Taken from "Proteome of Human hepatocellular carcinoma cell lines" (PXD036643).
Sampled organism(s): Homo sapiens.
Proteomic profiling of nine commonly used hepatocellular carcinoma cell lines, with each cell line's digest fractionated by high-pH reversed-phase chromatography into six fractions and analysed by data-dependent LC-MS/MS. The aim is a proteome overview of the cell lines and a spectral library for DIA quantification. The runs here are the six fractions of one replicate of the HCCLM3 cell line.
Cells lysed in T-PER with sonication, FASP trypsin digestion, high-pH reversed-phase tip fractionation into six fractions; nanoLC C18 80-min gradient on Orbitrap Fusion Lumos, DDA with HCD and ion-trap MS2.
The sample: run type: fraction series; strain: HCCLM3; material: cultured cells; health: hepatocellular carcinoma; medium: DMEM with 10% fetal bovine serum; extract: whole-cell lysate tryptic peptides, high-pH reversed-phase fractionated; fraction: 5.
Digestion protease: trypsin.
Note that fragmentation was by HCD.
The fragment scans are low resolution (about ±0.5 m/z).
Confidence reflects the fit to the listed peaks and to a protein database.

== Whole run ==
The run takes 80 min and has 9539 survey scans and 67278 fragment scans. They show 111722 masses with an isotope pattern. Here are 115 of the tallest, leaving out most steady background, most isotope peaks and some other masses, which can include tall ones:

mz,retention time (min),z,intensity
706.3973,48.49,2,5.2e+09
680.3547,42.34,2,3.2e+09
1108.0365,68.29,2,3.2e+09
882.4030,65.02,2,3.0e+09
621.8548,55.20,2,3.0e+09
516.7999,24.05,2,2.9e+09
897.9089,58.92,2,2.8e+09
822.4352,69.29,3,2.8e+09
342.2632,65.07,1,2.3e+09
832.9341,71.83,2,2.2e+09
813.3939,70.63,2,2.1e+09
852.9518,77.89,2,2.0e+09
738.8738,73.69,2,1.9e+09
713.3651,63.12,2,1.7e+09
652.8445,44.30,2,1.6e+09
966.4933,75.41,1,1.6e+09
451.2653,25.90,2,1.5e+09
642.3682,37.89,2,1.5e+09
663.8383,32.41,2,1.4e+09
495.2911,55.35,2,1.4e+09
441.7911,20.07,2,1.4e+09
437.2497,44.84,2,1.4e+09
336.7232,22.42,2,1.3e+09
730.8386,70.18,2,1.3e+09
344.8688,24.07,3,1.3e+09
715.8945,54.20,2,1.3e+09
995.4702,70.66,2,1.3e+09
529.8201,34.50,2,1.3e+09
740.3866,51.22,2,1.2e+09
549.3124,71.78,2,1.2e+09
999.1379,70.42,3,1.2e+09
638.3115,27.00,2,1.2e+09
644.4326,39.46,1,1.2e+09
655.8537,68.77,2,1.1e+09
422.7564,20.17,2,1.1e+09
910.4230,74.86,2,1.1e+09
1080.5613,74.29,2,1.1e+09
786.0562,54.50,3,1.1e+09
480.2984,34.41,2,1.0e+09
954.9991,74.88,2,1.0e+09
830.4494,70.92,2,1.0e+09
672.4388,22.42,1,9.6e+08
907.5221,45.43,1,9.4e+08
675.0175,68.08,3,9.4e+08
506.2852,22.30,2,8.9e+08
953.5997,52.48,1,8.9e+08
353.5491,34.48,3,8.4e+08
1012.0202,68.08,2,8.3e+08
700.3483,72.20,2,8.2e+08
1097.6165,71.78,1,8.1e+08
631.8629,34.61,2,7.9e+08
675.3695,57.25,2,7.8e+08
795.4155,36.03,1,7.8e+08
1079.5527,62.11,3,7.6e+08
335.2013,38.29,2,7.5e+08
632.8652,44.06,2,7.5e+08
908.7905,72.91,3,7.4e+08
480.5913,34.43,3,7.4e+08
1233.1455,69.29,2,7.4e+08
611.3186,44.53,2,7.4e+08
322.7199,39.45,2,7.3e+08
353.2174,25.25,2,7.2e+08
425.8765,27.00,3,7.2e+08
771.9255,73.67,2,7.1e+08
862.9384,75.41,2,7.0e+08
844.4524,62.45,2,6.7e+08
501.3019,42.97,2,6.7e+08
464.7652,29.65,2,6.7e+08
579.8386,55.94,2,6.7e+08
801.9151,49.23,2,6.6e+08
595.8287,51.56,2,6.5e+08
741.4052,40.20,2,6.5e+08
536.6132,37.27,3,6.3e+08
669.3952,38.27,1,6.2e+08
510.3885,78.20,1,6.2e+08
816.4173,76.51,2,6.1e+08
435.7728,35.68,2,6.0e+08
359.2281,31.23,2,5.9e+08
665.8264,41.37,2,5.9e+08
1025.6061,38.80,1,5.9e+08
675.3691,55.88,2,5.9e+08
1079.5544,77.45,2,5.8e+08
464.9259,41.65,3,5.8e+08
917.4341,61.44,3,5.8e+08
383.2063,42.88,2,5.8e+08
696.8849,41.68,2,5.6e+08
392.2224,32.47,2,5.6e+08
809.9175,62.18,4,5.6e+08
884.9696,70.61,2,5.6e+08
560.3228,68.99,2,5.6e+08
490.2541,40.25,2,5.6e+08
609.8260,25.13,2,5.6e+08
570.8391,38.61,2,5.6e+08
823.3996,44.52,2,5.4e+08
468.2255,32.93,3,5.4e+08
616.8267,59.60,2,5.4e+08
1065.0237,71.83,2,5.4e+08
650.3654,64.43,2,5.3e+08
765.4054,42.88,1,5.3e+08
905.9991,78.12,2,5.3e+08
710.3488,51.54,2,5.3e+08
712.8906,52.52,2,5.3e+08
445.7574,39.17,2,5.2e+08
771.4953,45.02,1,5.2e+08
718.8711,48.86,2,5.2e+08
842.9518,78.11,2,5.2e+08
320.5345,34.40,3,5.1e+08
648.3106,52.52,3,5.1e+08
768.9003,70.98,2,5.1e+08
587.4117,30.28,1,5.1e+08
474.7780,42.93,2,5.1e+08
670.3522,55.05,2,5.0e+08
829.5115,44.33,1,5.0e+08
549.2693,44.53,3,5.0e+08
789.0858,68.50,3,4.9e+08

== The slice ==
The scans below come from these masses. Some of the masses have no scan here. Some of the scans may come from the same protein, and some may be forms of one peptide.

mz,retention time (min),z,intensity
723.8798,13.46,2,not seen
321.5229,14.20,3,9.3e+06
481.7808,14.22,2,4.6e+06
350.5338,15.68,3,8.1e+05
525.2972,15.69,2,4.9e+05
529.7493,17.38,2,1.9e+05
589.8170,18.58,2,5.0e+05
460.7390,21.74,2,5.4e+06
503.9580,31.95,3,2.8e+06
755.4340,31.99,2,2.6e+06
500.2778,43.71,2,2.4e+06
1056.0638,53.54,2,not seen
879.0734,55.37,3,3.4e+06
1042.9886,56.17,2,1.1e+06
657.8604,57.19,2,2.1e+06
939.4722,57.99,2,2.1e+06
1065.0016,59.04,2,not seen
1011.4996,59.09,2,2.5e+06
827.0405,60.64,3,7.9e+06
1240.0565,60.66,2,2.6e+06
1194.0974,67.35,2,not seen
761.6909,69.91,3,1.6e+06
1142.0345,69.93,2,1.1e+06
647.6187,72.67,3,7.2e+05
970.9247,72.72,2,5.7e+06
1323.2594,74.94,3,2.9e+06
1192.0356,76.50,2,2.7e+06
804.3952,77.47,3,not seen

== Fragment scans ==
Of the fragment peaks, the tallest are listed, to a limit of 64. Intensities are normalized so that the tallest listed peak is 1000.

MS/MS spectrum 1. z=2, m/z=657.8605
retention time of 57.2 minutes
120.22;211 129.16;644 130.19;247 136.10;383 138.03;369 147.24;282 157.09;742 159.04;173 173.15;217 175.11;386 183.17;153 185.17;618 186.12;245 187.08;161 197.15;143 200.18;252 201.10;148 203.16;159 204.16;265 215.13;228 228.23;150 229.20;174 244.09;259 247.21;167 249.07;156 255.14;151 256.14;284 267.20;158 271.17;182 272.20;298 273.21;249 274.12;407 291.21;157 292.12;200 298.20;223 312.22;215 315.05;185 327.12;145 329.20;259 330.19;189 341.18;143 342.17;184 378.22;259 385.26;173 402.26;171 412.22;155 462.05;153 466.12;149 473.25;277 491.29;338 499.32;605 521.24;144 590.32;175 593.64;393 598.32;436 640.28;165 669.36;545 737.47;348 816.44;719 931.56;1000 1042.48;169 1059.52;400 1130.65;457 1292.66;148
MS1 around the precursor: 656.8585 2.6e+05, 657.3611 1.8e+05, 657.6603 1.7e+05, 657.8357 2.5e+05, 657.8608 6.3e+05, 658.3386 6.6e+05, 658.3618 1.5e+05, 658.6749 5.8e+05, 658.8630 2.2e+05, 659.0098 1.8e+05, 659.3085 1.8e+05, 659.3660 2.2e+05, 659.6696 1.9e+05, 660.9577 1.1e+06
Top hit: ALAQDFAVGLGPR
ID confidence: 0.99
Marked peaks:
- 931.56: y9
- 157.09: a2
- 816.44: y8
- 185.17: b2
- 499.32: y5
- 669.36: y7
- 1130.65: y11
- 598.32: y6
- 1059.52: y10
- 175.11: y1
- 272.20: y2
- 256.14: b3
- 329.20: y3
- 312.22: y3-17
- 120.22: immonium F
- 255.14: y2-17
- 228.23: a3

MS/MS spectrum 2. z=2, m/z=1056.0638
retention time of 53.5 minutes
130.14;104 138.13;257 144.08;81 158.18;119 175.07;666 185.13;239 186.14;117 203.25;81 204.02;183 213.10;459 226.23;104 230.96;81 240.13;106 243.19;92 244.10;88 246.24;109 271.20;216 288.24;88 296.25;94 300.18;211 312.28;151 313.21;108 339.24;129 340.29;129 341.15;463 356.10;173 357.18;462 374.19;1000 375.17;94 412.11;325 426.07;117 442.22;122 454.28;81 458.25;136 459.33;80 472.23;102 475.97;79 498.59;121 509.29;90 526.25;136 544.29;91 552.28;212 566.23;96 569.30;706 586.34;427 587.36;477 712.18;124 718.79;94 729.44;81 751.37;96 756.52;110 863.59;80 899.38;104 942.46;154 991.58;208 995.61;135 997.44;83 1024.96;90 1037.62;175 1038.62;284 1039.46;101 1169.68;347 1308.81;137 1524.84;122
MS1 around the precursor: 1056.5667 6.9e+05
Top hit: VLVMGATNRPQELDEAVLR
ID confidence: 0.90
Marked peaks:
- 569.30: y5-18
- 175.07: y1
- 587.36: y5
- 213.10: b2
- 1169.68: y10
- 185.13: a2
- 271.20: y2-17
- 942.46: b9
- 312.28: b3
- 458.25: y4
- 1524.84: b14
- 472.23: a5
- 288.24: y2

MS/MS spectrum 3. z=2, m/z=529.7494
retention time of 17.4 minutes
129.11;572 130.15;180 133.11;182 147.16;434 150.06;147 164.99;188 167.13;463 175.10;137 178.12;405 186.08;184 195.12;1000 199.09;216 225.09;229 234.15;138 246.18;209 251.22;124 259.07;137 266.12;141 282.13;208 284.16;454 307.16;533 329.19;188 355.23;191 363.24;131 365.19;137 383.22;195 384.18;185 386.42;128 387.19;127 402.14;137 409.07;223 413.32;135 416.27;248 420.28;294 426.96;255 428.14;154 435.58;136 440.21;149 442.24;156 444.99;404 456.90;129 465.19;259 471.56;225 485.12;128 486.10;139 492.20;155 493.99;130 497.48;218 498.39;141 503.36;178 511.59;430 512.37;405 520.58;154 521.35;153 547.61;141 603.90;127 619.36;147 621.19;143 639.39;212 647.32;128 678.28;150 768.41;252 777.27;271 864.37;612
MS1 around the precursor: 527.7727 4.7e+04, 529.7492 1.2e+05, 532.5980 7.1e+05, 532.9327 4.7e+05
Top hit: GHSVEELC(+57.02)K
ID confidence: 0.99
Marked peaks:
- 195.12: b2
- 864.37: y7
- 129.11: y1-18
- 307.16: y2
- 167.13: a2
- 147.16: y1
- 420.28: y3
- 777.27: y6
- 639.39: b6
- 282.13: b3
- 492.20: b5-18
- 678.28: y5
- 621.19: b6-18
- 363.24: b4-18

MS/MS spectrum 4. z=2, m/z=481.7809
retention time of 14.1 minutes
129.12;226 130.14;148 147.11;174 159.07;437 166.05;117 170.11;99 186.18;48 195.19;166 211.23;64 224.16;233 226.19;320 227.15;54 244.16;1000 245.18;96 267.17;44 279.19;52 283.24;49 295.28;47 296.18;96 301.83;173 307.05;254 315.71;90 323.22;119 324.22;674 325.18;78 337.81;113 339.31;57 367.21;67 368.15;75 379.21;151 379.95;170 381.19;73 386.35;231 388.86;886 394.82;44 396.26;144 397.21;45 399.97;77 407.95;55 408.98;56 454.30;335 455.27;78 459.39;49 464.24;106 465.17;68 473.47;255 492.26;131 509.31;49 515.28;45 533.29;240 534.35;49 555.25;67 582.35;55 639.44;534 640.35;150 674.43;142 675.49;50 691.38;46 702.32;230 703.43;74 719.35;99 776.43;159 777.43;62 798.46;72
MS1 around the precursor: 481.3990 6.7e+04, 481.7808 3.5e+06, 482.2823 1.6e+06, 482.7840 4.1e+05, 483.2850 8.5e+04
Top hit: WHGKPLPK
ID confidence: 0.99
Marked peaks:
- 244.16: y2
- 388.86: y7^2
- 324.22: b2
- 639.44: y6
- 454.30: y4
- 226.19: y2-18
- 702.32: b6-17
- 129.12: y1-18
- 147.11: y1
- 776.43: y7
- 640.35: y6 13C
- 492.26: b4-17
- 719.35: b6
- 296.18: a2
- 455.27: y4 13C
- 703.43: b6-17 13C
- 381.19: b3
- 798.46: b7-18
- 777.43: y7 13C
- 339.31: y3-18
- 582.35: y5
- 509.31: b4
- 691.38: a6

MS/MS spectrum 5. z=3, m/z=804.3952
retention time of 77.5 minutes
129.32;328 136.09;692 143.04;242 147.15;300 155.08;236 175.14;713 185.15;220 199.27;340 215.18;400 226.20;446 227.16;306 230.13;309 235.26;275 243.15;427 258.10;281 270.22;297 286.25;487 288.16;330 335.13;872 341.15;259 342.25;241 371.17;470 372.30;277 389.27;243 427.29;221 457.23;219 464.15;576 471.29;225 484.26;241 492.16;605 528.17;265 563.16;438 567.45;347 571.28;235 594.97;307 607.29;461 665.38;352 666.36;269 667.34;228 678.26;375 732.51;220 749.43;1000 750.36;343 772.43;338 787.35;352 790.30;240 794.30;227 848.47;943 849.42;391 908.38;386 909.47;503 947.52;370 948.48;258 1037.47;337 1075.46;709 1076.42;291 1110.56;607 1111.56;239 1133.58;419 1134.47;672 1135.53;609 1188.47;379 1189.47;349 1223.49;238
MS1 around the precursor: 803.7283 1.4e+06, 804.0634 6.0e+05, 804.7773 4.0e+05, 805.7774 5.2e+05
Top hit: EYHSSSVLDGLLYVVAADSTER
ID confidence: 0.99
Marked peaks:
- 749.43: y7
- 848.47: y8
- 175.14: y1
- 1075.46: b10
- 136.09: immonium Y
- 1110.56: y10
- 492.16: y4
- 607.29: y5
- 849.42: y8 13C
- 1188.47: b11
- 678.26: y6
- 947.52: y9
- 1189.47: b11 13C
- 750.36: y7 13C
- 594.97: b11^2
- 147.15: b2^2
- 1076.42: b10 13C
- 948.48: y9 13C
- 790.30: b7
- 1111.56: y10 13C

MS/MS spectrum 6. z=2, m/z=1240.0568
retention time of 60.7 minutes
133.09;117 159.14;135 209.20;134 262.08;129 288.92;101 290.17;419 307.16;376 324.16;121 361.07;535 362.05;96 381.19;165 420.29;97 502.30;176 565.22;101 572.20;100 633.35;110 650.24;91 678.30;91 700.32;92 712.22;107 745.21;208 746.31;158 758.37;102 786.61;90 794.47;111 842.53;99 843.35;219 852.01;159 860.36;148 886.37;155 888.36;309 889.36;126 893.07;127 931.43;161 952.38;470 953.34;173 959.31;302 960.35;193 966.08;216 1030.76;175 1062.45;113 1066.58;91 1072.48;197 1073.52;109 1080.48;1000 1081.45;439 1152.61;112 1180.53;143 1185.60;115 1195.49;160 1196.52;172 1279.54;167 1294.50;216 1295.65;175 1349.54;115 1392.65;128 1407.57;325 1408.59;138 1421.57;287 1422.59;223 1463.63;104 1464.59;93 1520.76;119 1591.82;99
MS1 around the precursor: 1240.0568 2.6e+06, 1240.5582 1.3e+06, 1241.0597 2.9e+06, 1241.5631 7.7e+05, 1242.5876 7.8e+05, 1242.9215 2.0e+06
Top hit: no confident match

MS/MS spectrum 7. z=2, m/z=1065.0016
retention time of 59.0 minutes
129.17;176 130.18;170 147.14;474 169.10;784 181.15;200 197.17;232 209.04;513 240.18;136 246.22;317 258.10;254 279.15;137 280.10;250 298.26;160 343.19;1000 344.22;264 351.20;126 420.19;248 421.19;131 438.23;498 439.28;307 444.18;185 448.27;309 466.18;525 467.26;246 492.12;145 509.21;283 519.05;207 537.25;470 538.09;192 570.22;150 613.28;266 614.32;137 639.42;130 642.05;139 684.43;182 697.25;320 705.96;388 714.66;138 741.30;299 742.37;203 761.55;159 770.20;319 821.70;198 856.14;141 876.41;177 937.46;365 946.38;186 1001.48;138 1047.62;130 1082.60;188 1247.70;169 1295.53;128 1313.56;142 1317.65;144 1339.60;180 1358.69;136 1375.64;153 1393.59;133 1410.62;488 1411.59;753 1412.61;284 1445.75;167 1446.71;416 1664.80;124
Top hit: EGAAHAFAQYNLDQFTPVK, carrying a sodium ion in place of a proton (+21.982 Da) at an undetermined site
ID confidence: 0.90
Marked peaks:
- 343.19: y3
- 169.10: b2-18
- 466.18: b5
- 438.23: a5
- 1410.62: b13
- 147.14: y1
- 537.25: b6
- 705.96: b13^2
- 246.22: y2
- 448.27: b5-18
- 509.21: a6
- 258.10: b3
- 538.09: b6 13C
- 444.18: y4
- 684.43: b7
- 129.17: y1-18
- 1445.75: y12
- 240.18: b3-18
- 1393.59: b13-17

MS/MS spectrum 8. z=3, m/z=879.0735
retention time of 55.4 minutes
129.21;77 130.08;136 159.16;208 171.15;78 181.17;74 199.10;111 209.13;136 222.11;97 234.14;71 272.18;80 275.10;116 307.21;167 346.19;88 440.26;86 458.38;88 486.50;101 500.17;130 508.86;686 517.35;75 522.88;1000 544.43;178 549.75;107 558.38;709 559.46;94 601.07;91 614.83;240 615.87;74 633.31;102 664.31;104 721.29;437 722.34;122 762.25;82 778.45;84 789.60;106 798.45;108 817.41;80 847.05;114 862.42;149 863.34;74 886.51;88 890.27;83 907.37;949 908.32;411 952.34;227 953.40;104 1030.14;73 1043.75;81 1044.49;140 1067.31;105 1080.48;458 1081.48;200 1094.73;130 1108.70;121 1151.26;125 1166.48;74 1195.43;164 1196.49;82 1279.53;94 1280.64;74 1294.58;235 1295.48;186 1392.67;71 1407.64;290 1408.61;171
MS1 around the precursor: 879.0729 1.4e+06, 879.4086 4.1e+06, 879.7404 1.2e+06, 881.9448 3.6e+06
Top hit: RC(+57.02)EAFGWHAIIVDGHSVEELC(+57.02)K + a sodium ion in place of a proton (+21.982 Da) (site open)
ID confidence: 0.90
Marked peaks:
- 522.88: b8^2
- 907.37: b7
- 558.38: b9^2
- 1080.48: y9
- 721.29: b6
- 908.32: b7 13C
- 1407.64: y12
- 614.83: b10^2
- 1294.58: y11
- 1081.48: y9 13C
- 1295.48: y11 13C
- 1408.61: y12 13C
- 307.21: y2
- 1195.43: y10
- 130.08: y1-17
- 500.17: b4-17
- 1151.26: y20-18^2
- 722.34: b6 13C
- 1108.70: b19^2
- 275.10: y4^2
- 664.31: b5
- 886.51: y7
- 778.45: b13^2
- 890.27: b7-17
- 1196.49: y10 13C
- 517.35: b4

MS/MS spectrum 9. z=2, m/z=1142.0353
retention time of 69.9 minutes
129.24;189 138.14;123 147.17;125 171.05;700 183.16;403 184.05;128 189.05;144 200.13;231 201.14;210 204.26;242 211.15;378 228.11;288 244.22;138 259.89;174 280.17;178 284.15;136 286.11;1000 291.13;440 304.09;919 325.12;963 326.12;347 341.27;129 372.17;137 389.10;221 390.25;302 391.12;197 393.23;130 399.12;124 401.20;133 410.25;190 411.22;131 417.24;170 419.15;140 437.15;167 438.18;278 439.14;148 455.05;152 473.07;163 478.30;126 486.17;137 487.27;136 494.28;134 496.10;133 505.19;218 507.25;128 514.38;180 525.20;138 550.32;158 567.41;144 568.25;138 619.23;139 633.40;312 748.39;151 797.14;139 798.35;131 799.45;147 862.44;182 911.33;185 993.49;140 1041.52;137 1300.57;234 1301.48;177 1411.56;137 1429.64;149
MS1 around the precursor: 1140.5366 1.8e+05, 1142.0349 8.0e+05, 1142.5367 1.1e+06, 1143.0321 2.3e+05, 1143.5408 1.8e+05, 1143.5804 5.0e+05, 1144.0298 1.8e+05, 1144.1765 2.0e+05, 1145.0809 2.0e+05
Top hit: STDLPLNIEC(+57.02)FMNDKDVSGK
ID confidence: 0.99
Marked peaks:
- 286.11: b3-18
- 304.09: b3
- 171.05: b2-18
- 291.13: y3
- 633.40: y6
- 390.25: y4
- 204.26: y2
- 1300.57: y11
- 505.19: y5
- 862.44: y8
- 514.38: b5
- 1301.48: y11 13C
- 417.24: b4
- 748.39: y7
- 1429.64: y12
- 189.05: b2
- 993.49: y9
- 1411.56: y12-18
- 486.17: a5
- 147.17: y1
- 399.12: b4-18

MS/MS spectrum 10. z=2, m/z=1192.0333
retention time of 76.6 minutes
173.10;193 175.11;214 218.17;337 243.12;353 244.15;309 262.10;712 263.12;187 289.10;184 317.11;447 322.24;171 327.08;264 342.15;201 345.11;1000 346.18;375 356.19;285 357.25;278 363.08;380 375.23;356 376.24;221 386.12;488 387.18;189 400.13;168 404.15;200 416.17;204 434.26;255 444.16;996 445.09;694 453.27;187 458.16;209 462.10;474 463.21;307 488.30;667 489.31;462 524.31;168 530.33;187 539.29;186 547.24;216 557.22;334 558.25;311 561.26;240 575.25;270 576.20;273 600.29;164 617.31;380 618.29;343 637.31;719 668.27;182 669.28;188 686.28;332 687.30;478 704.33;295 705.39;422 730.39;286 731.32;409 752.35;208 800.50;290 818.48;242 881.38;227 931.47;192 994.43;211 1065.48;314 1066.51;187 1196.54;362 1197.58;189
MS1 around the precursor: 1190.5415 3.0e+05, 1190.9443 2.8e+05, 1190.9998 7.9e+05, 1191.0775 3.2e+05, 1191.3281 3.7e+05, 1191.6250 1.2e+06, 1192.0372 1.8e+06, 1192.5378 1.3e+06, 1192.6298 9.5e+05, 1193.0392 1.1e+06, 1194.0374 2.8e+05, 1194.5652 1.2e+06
Top hit: C(+57.02)GVSIGEDGPSQMALEDLAMFR
ID confidence: 0.99
Marked peaks:
- 637.31: y5
- 386.12: b4-18
- 317.11: b3
- 1196.54: y10
- 218.17: b2
- 1065.48: y9
- 881.38: y7
- 175.11: y1
- 994.43: y8
- 752.35: y6
- 404.15: b4
- 1197.58: y10 13C
- 1066.51: y9 13C
- 453.27: y3
- 289.10: a3
- 322.24: y2
- 524.31: y4

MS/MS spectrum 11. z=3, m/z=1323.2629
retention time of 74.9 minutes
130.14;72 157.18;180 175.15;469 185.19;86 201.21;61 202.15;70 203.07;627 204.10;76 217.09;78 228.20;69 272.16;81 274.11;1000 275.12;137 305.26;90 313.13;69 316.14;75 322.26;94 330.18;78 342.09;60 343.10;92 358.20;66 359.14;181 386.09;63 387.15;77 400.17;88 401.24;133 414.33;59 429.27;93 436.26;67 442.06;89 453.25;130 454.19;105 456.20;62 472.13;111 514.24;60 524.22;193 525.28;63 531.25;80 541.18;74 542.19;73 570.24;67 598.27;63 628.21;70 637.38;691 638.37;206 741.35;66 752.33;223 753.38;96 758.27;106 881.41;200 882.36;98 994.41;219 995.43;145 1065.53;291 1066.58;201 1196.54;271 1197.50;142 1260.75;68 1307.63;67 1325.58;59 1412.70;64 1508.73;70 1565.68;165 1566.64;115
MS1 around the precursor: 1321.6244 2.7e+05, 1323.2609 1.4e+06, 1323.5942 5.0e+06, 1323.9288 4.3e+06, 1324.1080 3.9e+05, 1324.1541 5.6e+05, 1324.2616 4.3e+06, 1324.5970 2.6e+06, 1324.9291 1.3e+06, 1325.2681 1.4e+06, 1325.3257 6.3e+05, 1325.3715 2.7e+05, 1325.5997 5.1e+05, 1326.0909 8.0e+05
Relative to scan 10, this peptide measures about 1584.71 Da heavier. Recurring here: that scan's y3, y4, y5, y6, y7, y8, y9 and y10.
Top hit: MAAISESNINLC(+57.02)GSHC(+57.02)GVSIGEDGPSQMALEDLAMFR
ID confidence: 0.99
Marked peaks:
- 274.11: b3
- 637.38: y5
- 203.07: b2
- 175.15: y1
- 1065.53: y9
- 1196.54: y10
- 752.33: y6
- 994.41: y8
- 638.37: y5 13C
- 1066.58: y9 13C
- 881.41: y7
- 524.22: y4
- 359.14: a4
- 157.18: y1-18
- 1565.68: y14
- 995.43: y8 13C
- 1197.50: y10 13C
- 453.25: y3
- 1566.64: y14 13C
- 882.36: y7 13C
- 753.38: y6 13C
- 322.26: y2
- 387.15: b4
- 1508.73: y13
- 1260.75: y23^2
- 1307.63: y11-17
- 436.26: y3-17
- 1412.70: y26^2
- 525.28: y4 13C
- 456.20: b5-18

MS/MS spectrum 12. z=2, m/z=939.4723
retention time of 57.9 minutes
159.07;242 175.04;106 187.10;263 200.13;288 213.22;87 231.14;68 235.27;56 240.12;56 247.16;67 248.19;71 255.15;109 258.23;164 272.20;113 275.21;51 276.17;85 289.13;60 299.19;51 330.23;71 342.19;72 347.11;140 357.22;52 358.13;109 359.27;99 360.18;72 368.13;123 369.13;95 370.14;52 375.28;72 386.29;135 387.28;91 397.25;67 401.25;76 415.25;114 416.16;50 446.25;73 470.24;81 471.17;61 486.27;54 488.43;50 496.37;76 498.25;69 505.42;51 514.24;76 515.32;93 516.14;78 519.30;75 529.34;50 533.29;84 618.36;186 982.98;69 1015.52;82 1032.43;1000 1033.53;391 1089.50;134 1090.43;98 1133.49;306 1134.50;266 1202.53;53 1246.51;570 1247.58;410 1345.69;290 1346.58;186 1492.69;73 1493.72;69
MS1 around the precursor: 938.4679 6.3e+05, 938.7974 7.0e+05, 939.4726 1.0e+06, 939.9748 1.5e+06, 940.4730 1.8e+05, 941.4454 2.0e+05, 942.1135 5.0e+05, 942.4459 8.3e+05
Top hit: SVAQFVLTPSTEVC(+57.02)SPR
ID confidence: 0.99
Marked peaks:
- 1032.43: y9
- 1246.51: y11
- 1247.58: y11 13C
- 1033.53: y9 13C
- 1133.49: y10
- 1345.69: y12
- 1134.50: y10 13C
- 187.10: b2
- 159.07: a2
- 618.36: y5
- 1346.58: y12 13C
- 258.23: b3
- 386.29: b4
- 368.13: b4-18
- 272.20: y2
- 358.13: a4
- 255.15: y2-17
- 175.04: y1
- 515.32: b5-18
- 533.29: b5
- 1015.52: y9-17
- 519.30: y4
- 1492.69: y13
- 342.19: y3-17
- 1493.72: y13 13C
- 240.12: b3-18
- 505.42: a5

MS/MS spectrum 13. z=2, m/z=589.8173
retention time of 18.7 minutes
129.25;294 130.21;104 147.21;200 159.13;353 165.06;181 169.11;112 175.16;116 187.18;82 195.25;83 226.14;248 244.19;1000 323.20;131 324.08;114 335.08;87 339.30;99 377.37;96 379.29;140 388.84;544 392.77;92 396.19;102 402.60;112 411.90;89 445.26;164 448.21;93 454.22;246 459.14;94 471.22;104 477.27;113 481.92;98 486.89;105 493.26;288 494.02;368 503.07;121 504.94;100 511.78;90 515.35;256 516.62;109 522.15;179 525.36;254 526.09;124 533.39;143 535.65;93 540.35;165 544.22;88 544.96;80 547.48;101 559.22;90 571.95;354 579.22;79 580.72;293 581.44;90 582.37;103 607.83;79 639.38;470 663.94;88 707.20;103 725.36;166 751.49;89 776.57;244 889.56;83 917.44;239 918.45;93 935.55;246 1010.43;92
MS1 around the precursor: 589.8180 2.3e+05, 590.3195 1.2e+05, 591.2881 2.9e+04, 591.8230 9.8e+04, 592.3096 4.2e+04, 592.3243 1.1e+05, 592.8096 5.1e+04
Relative to scan 4, the neutral mass is about 216.07 Da heavier. The peaks in common include that scan's y1, y2, y4, y5, y6, y7 and y7^2. Moved by the same mass: scan 4's b2 to 540.35 (b4 here), b4 to 725.36 (b6 here), b6 to 935.55 (b8 here).
Top hit: ESWHGKPLPK
ID confidence: 0.99
Marked peaks:
- 244.19: y2
- 388.84: y7^2
- 639.38: y6
- 159.13: immonium W
- 580.72: p-18^2
- 525.36: y9^2
- 454.22: y4
- 935.55: b8
- 776.57: y7
- 917.44: b8-18
- 147.21: y1
- 725.36: b6
- 540.35: b4
- 582.37: y5
- 339.30: y3-18
- 481.92: y8^2
- 579.22: b5-18

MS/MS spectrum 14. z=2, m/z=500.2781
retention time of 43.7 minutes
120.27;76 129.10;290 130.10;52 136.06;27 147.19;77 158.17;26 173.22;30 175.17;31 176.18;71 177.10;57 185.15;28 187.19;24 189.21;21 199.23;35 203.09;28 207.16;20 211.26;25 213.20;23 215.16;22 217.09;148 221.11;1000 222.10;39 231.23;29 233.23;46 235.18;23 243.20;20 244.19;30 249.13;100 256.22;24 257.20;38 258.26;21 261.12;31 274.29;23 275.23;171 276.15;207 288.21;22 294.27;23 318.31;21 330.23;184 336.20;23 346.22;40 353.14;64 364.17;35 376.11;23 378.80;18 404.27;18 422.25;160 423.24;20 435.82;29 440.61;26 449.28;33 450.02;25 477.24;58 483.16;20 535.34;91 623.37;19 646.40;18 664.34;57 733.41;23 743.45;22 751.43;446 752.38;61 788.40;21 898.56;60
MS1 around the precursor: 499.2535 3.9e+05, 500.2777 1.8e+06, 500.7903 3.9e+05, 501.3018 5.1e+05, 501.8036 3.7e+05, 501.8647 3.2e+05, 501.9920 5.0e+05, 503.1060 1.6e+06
Top hit: TFSEIFKK
ID confidence: 0.99
Marked peaks:
- 221.11: a2
- 751.43: y6
- 129.10: y1-18
- 275.23: y2
- 422.25: y3
- 249.13: b2
- 535.34: y4
- 147.19: y1
- 752.38: y6 13C
- 898.56: y7
- 664.34: y5
- 257.20: y2-18
- 733.41: y6-18
- 336.20: b3
- 423.24: y3 13C
- 404.27: y3-18
- 646.40: y5-18

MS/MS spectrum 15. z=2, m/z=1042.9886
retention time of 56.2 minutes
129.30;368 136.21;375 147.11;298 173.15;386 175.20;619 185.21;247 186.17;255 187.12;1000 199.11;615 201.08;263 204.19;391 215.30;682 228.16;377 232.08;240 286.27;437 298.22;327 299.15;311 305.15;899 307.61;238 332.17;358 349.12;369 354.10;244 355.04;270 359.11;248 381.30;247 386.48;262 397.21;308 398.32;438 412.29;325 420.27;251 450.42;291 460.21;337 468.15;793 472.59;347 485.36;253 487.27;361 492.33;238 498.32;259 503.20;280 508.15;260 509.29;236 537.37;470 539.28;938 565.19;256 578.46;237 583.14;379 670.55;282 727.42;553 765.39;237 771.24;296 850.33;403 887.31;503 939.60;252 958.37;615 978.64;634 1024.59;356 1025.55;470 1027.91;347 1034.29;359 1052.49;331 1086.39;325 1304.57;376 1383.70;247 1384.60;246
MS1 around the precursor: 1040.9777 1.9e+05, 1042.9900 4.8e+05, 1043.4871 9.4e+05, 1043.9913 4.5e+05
Top hit: DVATGSLGQGLGAAC(+57.02)GMAYTGK
ID confidence: 0.99
Marked peaks:
- 187.12: a2
- 539.28: y5
- 305.15: y3
- 468.15: y4
- 215.30: b2
- 958.37: y9
- 727.42: y7
- 887.31: y8
- 286.27: b3
- 204.19: y2
- 136.21: immonium Y
- 1034.29: p-18^2
- 1086.39: y11
- 147.11: y1
- 670.55: y6
- 503.20: a6
- 186.17: y2-18
- 359.11: a4

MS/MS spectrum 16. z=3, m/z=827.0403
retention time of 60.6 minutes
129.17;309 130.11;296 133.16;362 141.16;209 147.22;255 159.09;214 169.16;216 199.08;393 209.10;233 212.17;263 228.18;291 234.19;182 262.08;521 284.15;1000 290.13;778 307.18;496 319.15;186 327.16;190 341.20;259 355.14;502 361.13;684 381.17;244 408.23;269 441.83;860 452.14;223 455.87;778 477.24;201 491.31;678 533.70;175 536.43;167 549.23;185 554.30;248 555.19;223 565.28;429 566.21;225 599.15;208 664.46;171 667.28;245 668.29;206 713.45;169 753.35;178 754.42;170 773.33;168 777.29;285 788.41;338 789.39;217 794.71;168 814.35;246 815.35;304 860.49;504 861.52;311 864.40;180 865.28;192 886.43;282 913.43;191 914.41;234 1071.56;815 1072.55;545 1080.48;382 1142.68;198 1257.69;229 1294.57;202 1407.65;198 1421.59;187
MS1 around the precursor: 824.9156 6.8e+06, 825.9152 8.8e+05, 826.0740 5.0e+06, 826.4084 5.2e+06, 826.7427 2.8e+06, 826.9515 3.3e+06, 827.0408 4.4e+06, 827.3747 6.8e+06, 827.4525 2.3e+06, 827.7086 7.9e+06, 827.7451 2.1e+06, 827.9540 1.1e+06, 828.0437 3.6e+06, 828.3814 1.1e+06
Relative to scan 8, this peptide measures about 156.10 Da lighter. The peaks in common include that scan's y2, y11 and y12. Moved by the same mass: scan 8's b4 to 361.13 (b3 here), b6 to 565.28 (b5 here).
Top hit: C(+57.02)EAFGWHAIIVDGHSVEELC(+57.02)K + a sodium ion in place of a proton (+21.982 Da) (site open)
ID confidence: 0.90
Marked peaks:
- 290.13: b2
- 361.13: b3
- 262.08: a2
- 307.18: y2
- 565.28: b5
- 133.16: a1
- 129.17: y1-18
- 777.29: y6
- 147.22: y1
- 159.09: immonium W
- 1294.57: y11
- 1407.65: y12
- 865.28: y15^2
- 1421.59: b12
- 549.23: y4
- 864.40: y7

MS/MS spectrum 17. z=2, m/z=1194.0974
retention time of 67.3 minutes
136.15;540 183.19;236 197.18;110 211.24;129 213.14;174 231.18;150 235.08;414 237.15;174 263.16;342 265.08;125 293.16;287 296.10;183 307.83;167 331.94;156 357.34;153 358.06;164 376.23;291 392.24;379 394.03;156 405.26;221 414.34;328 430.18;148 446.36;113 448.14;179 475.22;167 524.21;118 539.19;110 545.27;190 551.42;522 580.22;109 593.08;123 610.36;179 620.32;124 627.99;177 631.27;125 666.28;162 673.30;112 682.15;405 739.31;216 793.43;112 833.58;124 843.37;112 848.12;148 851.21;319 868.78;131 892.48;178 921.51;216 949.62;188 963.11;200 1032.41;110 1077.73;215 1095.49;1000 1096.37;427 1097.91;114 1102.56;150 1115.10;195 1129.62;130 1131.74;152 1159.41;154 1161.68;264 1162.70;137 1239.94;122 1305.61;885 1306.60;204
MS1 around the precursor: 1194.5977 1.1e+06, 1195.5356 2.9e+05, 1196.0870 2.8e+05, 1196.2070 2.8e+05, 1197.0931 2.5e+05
Top hit: VYETYESPLPIPFGQDHGPLK
ID confidence: 0.90
Marked peaks:
- 1095.49: y10
- 1305.61: y12
- 136.15: immonium Y
- 551.42: y5
- 1096.37: y10 13C
- 235.08: a2
- 392.24: b3
- 263.16: b2
- 414.34: y4
- 851.21: y8
- 1161.68: b10-18
- 1306.60: y12 13C
- 475.22: b4-18
- 666.28: y6
- 357.34: y3
- 1162.70: b10-18 13C

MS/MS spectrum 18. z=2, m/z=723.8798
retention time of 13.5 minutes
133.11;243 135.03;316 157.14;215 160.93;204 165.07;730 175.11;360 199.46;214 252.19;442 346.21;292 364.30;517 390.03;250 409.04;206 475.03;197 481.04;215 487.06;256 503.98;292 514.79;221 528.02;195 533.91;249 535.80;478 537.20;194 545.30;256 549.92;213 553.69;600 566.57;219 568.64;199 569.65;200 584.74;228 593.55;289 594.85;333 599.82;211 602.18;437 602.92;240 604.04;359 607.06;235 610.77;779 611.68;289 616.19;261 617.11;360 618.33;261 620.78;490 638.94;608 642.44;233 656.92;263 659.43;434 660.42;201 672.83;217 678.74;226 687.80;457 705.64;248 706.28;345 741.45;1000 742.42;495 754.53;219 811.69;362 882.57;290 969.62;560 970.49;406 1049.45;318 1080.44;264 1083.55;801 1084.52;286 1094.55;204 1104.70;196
Top hit: LIHNSAGHLNGSAR
ID confidence: 0.99
Marked peaks:
- 1083.55: y11
- 610.77: y12^2
- 969.62: y10
- 364.30: b3
- 970.49: y10 13C
- 811.69: y8
- 175.11: y1
- 346.21: b3-18
- 882.57: y9
- 1084.52: y11 13C
- 390.03: y4
- 754.53: y7
- 157.14: y1-18

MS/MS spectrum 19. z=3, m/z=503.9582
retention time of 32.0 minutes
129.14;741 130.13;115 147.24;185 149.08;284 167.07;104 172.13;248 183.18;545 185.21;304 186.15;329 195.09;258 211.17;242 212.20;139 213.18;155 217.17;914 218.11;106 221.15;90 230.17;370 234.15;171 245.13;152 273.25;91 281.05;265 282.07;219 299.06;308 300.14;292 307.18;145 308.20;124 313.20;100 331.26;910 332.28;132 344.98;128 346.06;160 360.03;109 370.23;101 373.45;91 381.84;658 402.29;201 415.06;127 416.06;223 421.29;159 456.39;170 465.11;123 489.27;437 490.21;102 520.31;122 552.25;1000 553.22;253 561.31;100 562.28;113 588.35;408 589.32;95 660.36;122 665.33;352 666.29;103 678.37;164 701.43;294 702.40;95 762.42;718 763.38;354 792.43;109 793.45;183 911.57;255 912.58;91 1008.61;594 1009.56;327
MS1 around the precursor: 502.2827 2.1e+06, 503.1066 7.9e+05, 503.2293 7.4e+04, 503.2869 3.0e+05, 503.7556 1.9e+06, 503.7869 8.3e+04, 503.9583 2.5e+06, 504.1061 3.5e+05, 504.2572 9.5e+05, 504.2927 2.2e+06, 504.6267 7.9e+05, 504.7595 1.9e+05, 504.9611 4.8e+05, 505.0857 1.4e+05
Top hit: TQSGKPPLLVSAPSK
ID confidence: 0.99
Marked peaks:
- 217.17: y2-17
- 331.26: y3
- 129.14: y1-18
- 1008.61: y10
- 489.27: y5
- 588.35: y6
- 230.17: b2
- 1009.56: y10 13C
- 701.43: y7
- 911.57: y9
- 402.29: y4
- 147.24: y1
- 234.15: y2
- 456.39: y9^2
- 678.37: b7-18
- 245.13: y5^2
- 490.21: y5 13C
- 313.20: y3-18
- 702.40: y7 13C
- 589.32: y6 13C
- 912.58: y9 13C

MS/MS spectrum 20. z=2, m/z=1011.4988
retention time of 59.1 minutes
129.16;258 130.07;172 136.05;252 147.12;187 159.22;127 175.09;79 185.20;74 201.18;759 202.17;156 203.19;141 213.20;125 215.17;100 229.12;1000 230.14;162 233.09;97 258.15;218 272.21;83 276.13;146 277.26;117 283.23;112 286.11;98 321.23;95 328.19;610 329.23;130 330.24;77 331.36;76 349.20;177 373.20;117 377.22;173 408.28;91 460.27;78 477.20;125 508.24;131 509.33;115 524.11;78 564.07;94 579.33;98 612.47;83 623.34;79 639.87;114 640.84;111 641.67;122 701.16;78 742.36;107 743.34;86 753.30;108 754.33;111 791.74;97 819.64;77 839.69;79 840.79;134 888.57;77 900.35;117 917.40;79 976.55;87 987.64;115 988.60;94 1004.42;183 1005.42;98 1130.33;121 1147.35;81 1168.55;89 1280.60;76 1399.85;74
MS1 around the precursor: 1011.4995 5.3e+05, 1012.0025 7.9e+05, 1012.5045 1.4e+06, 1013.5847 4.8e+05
Top hit: DLVLSPNHQYLYAMTEK
ID confidence: 0.99
Marked peaks:
- 229.12: b2
- 201.18: a2
- 328.19: b3
- 129.16: y1-18
- 136.05: immonium Y
- 258.15: y2-18
- 147.12: y1
- 1004.42: b9
- 377.22: y3
- 276.13: y2
- 508.24: y4
- 742.36: y6
- 1005.42: b9 13C
- 579.33: y5
- 976.55: a9
- 888.57: y15-18^2
- 1280.60: b11

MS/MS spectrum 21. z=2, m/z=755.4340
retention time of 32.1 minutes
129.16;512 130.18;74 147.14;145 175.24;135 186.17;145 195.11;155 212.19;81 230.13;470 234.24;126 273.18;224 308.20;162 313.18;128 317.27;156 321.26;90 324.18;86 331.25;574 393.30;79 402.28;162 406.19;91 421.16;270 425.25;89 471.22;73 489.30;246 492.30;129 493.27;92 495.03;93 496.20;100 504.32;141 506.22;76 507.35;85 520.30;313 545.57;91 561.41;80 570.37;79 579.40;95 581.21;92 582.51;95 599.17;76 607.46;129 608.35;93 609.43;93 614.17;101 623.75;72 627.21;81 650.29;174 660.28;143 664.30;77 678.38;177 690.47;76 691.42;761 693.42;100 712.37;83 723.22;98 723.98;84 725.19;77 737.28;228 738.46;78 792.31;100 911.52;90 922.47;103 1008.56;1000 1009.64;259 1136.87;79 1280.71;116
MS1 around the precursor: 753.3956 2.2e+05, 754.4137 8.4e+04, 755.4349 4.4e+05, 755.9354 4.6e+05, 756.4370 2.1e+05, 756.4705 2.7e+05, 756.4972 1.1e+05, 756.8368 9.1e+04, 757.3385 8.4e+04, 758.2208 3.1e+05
Same neutral mass as scan 19, at another charge and at about the same time. Recurring here: that scan's b2, y1, y2, y3, y4, y5, y9 and y10.
Top hit: TQSGKPPLLVSAPSK
ID confidence: 0.99
Marked peaks:
- 1008.56: y10
- 331.25: y3
- 129.16: y1-18
- 230.13: b2
- 1009.64: y10 13C
- 489.30: y5
- 678.38: b7-18
- 402.28: y4
- 317.27: b3
- 147.14: y1
- 313.18: y3-18
- 234.24: y2
- 1280.71: y13
- 922.47: b9
- 911.52: y9
- 212.19: b2-18
- 1136.87: y11
- 570.37: y6-18
- 599.17: b6
- 471.22: y5-18

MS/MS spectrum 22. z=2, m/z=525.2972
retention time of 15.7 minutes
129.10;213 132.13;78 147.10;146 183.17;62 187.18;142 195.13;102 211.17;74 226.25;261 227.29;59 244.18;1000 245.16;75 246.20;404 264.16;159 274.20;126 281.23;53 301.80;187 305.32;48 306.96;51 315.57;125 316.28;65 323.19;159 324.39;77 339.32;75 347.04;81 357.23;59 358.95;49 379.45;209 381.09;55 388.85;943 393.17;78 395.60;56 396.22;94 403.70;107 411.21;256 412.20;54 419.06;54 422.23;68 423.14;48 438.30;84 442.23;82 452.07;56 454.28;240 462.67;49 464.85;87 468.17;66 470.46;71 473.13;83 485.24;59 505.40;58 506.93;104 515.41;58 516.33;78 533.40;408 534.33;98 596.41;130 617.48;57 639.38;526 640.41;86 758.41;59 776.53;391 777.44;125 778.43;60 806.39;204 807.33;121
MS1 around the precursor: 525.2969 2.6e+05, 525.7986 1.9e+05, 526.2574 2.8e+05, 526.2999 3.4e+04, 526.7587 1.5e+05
Relative to scan 4, this peptide measures about 87.03 Da heavier. Shared peaks include that scan's y1, y2, y4, y6, y7 and y7^2. Shifted by that mass: scan 4's b2 to 411.21 (b3 here), b3 to 468.17 (b4 here), b4 to 596.41 (b5 here), b6 to 806.39 (b7 here).
Top hit: SWHGKPLPK
ID confidence: 0.99
Marked peaks:
- 244.18: y2
- 388.85: y7^2
- 639.38: y6
- 246.20: a2
- 776.53: y7
- 226.25: y2-18
- 411.21: b3
- 454.28: y4
- 129.10: y1-18
- 806.39: b7
- 147.10: y1
- 596.41: b5
- 274.20: b2
- 777.44: y7 13C
- 807.33: b7 13C
- 403.70: b7^2
- 640.41: y6 13C
- 516.33: p-18^2
- 393.17: b3-18
- 339.32: y3-18
- 468.17: b4
- 357.23: y3
- 412.20: b3 13C

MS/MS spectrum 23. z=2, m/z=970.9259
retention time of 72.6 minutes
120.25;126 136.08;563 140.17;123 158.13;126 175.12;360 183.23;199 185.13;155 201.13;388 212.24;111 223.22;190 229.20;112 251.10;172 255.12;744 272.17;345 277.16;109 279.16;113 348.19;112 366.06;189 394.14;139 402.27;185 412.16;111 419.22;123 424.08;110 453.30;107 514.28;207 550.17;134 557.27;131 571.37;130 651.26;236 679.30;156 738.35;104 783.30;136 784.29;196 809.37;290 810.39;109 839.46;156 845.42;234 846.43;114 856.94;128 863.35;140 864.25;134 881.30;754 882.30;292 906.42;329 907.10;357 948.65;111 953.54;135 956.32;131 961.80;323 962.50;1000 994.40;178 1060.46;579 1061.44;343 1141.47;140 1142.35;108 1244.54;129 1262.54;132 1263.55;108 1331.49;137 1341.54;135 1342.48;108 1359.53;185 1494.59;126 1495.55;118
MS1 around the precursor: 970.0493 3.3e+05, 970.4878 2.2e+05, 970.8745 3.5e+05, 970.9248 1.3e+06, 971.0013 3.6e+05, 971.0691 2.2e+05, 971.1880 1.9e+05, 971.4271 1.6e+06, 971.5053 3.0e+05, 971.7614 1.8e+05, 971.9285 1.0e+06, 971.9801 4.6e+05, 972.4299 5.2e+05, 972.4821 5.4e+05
Top hit: EVQGNESDLFMSYFPR + a sodium ion in place of a proton (+21.982 Da) (site open)
ID confidence: 0.90
Marked peaks:
- 881.30: b8
- 255.12: y2-17
- 1060.46: y8
- 136.08: immonium Y
- 201.13: a2
- 175.12: y1
- 272.17: y2
- 1061.44: y8 13C
- 906.42: y15^2
- 961.80: p-18^2
- 882.30: b8 13C
- 651.26: a6 or y5-18
- 1359.53: b12
- 402.27: y3-17
- 994.40: b9
- 679.30: b6
- 863.35: b8-18
- 1141.47: b10
- 783.30: y6-17
- 1341.54: b12-18
- 1262.54: y10
- 1244.54: y10-18 or a11
- 856.94: y14^2
- 158.13: y1-17
- 1494.59: a13
- 419.22: y3
- 229.20: b2
- 1142.35: b10 13C
- 1263.55: y10 13C
- 738.35: a7

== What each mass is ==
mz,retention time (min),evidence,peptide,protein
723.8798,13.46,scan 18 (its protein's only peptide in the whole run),LIHNSAGHLNGSAR,WDFY3 (rests on one peptide)
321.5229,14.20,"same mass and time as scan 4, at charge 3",WHGKPLPK,TKT
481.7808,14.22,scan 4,WHGKPLPK,TKT
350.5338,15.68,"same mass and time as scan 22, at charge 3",SWHGKPLPK,TKT
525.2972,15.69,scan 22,SWHGKPLPK,TKT
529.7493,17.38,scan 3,GHSVEELC(+57.02)K,TKT
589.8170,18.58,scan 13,ESWHGKPLPK,TKT
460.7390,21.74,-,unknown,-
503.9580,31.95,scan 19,TQSGKPPLLVSAPSK,DDX24
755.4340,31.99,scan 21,TQSGKPPLLVSAPSK,DDX24
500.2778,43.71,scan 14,TFSEIFKK,TKT
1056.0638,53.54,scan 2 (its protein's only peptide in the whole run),VLVMGATNRPQELDEAVLR,SPAST (rests on one peptide)
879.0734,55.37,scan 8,"RC(+57.02)EAFGWHAIIVDGHSVEELC(+57.02)K plus a sodium ion in place of a proton (+21.982 Da), site not determined",TKT
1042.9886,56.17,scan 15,DVATGSLGQGLGAAC(+57.02)GMAYTGK,TKT
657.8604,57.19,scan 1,ALAQDFAVGLGPR,CPT1A
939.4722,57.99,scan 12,SVAQFVLTPSTEVC(+57.02)SPR,AP5Z1
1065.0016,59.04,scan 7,"EGAAHAFAQYNLDQFTPVK, carrying a sodium ion in place of a proton (+21.982 Da) at an undetermined site",CAPZA2
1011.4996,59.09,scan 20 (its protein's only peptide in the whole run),DLVLSPNHQYLYAMTEK,PLXNA1 (rests on one peptide)
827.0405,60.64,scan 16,C(+57.02)EAFGWHAIIVDGHSVEELC(+57.02)K with a sodium ion in place of a proton (+21.982 Da) (unlocalised),TKT
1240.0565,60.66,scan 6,unknown,-
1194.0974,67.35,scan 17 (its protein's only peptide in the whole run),VYETYESPLPIPFGQDHGPLK,TSEN2 (rests on one peptide)
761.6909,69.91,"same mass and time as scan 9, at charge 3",STDLPLNIEC(+57.02)FMNDKDVSGK,HSPH1
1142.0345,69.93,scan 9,STDLPLNIEC(+57.02)FMNDKDVSGK,HSPH1
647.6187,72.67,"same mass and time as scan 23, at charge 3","EVQGNESDLFMSYFPR and a sodium ion in place of a proton (+21.982 Da), position not fixed by the fragments",CAPG
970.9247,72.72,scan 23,EVQGNESDLFMSYFPR with a sodium ion in place of a proton (+21.982 Da); the site is not settled,CAPG
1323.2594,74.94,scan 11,MAAISESNINLC(+57.02)GSHC(+57.02)GVSIGEDGPSQMALEDLAMFR,TKT
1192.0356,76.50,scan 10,C(+57.02)GVSIGEDGPSQMALEDLAMFR,TKT
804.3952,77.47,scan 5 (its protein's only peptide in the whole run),EYHSSSVLDGLLYVVAADSTER,KLHL21 (rests on one peptide)

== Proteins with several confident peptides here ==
- Scans 3, 4, 8, 10, 11, 13, 14, 15, 16 and 22: 10 peptides of Transketolase (TKT, P29401). These scans cover residues 119-140, 205-226, 255-264, 346-353 and 402-438 of its 623 residues.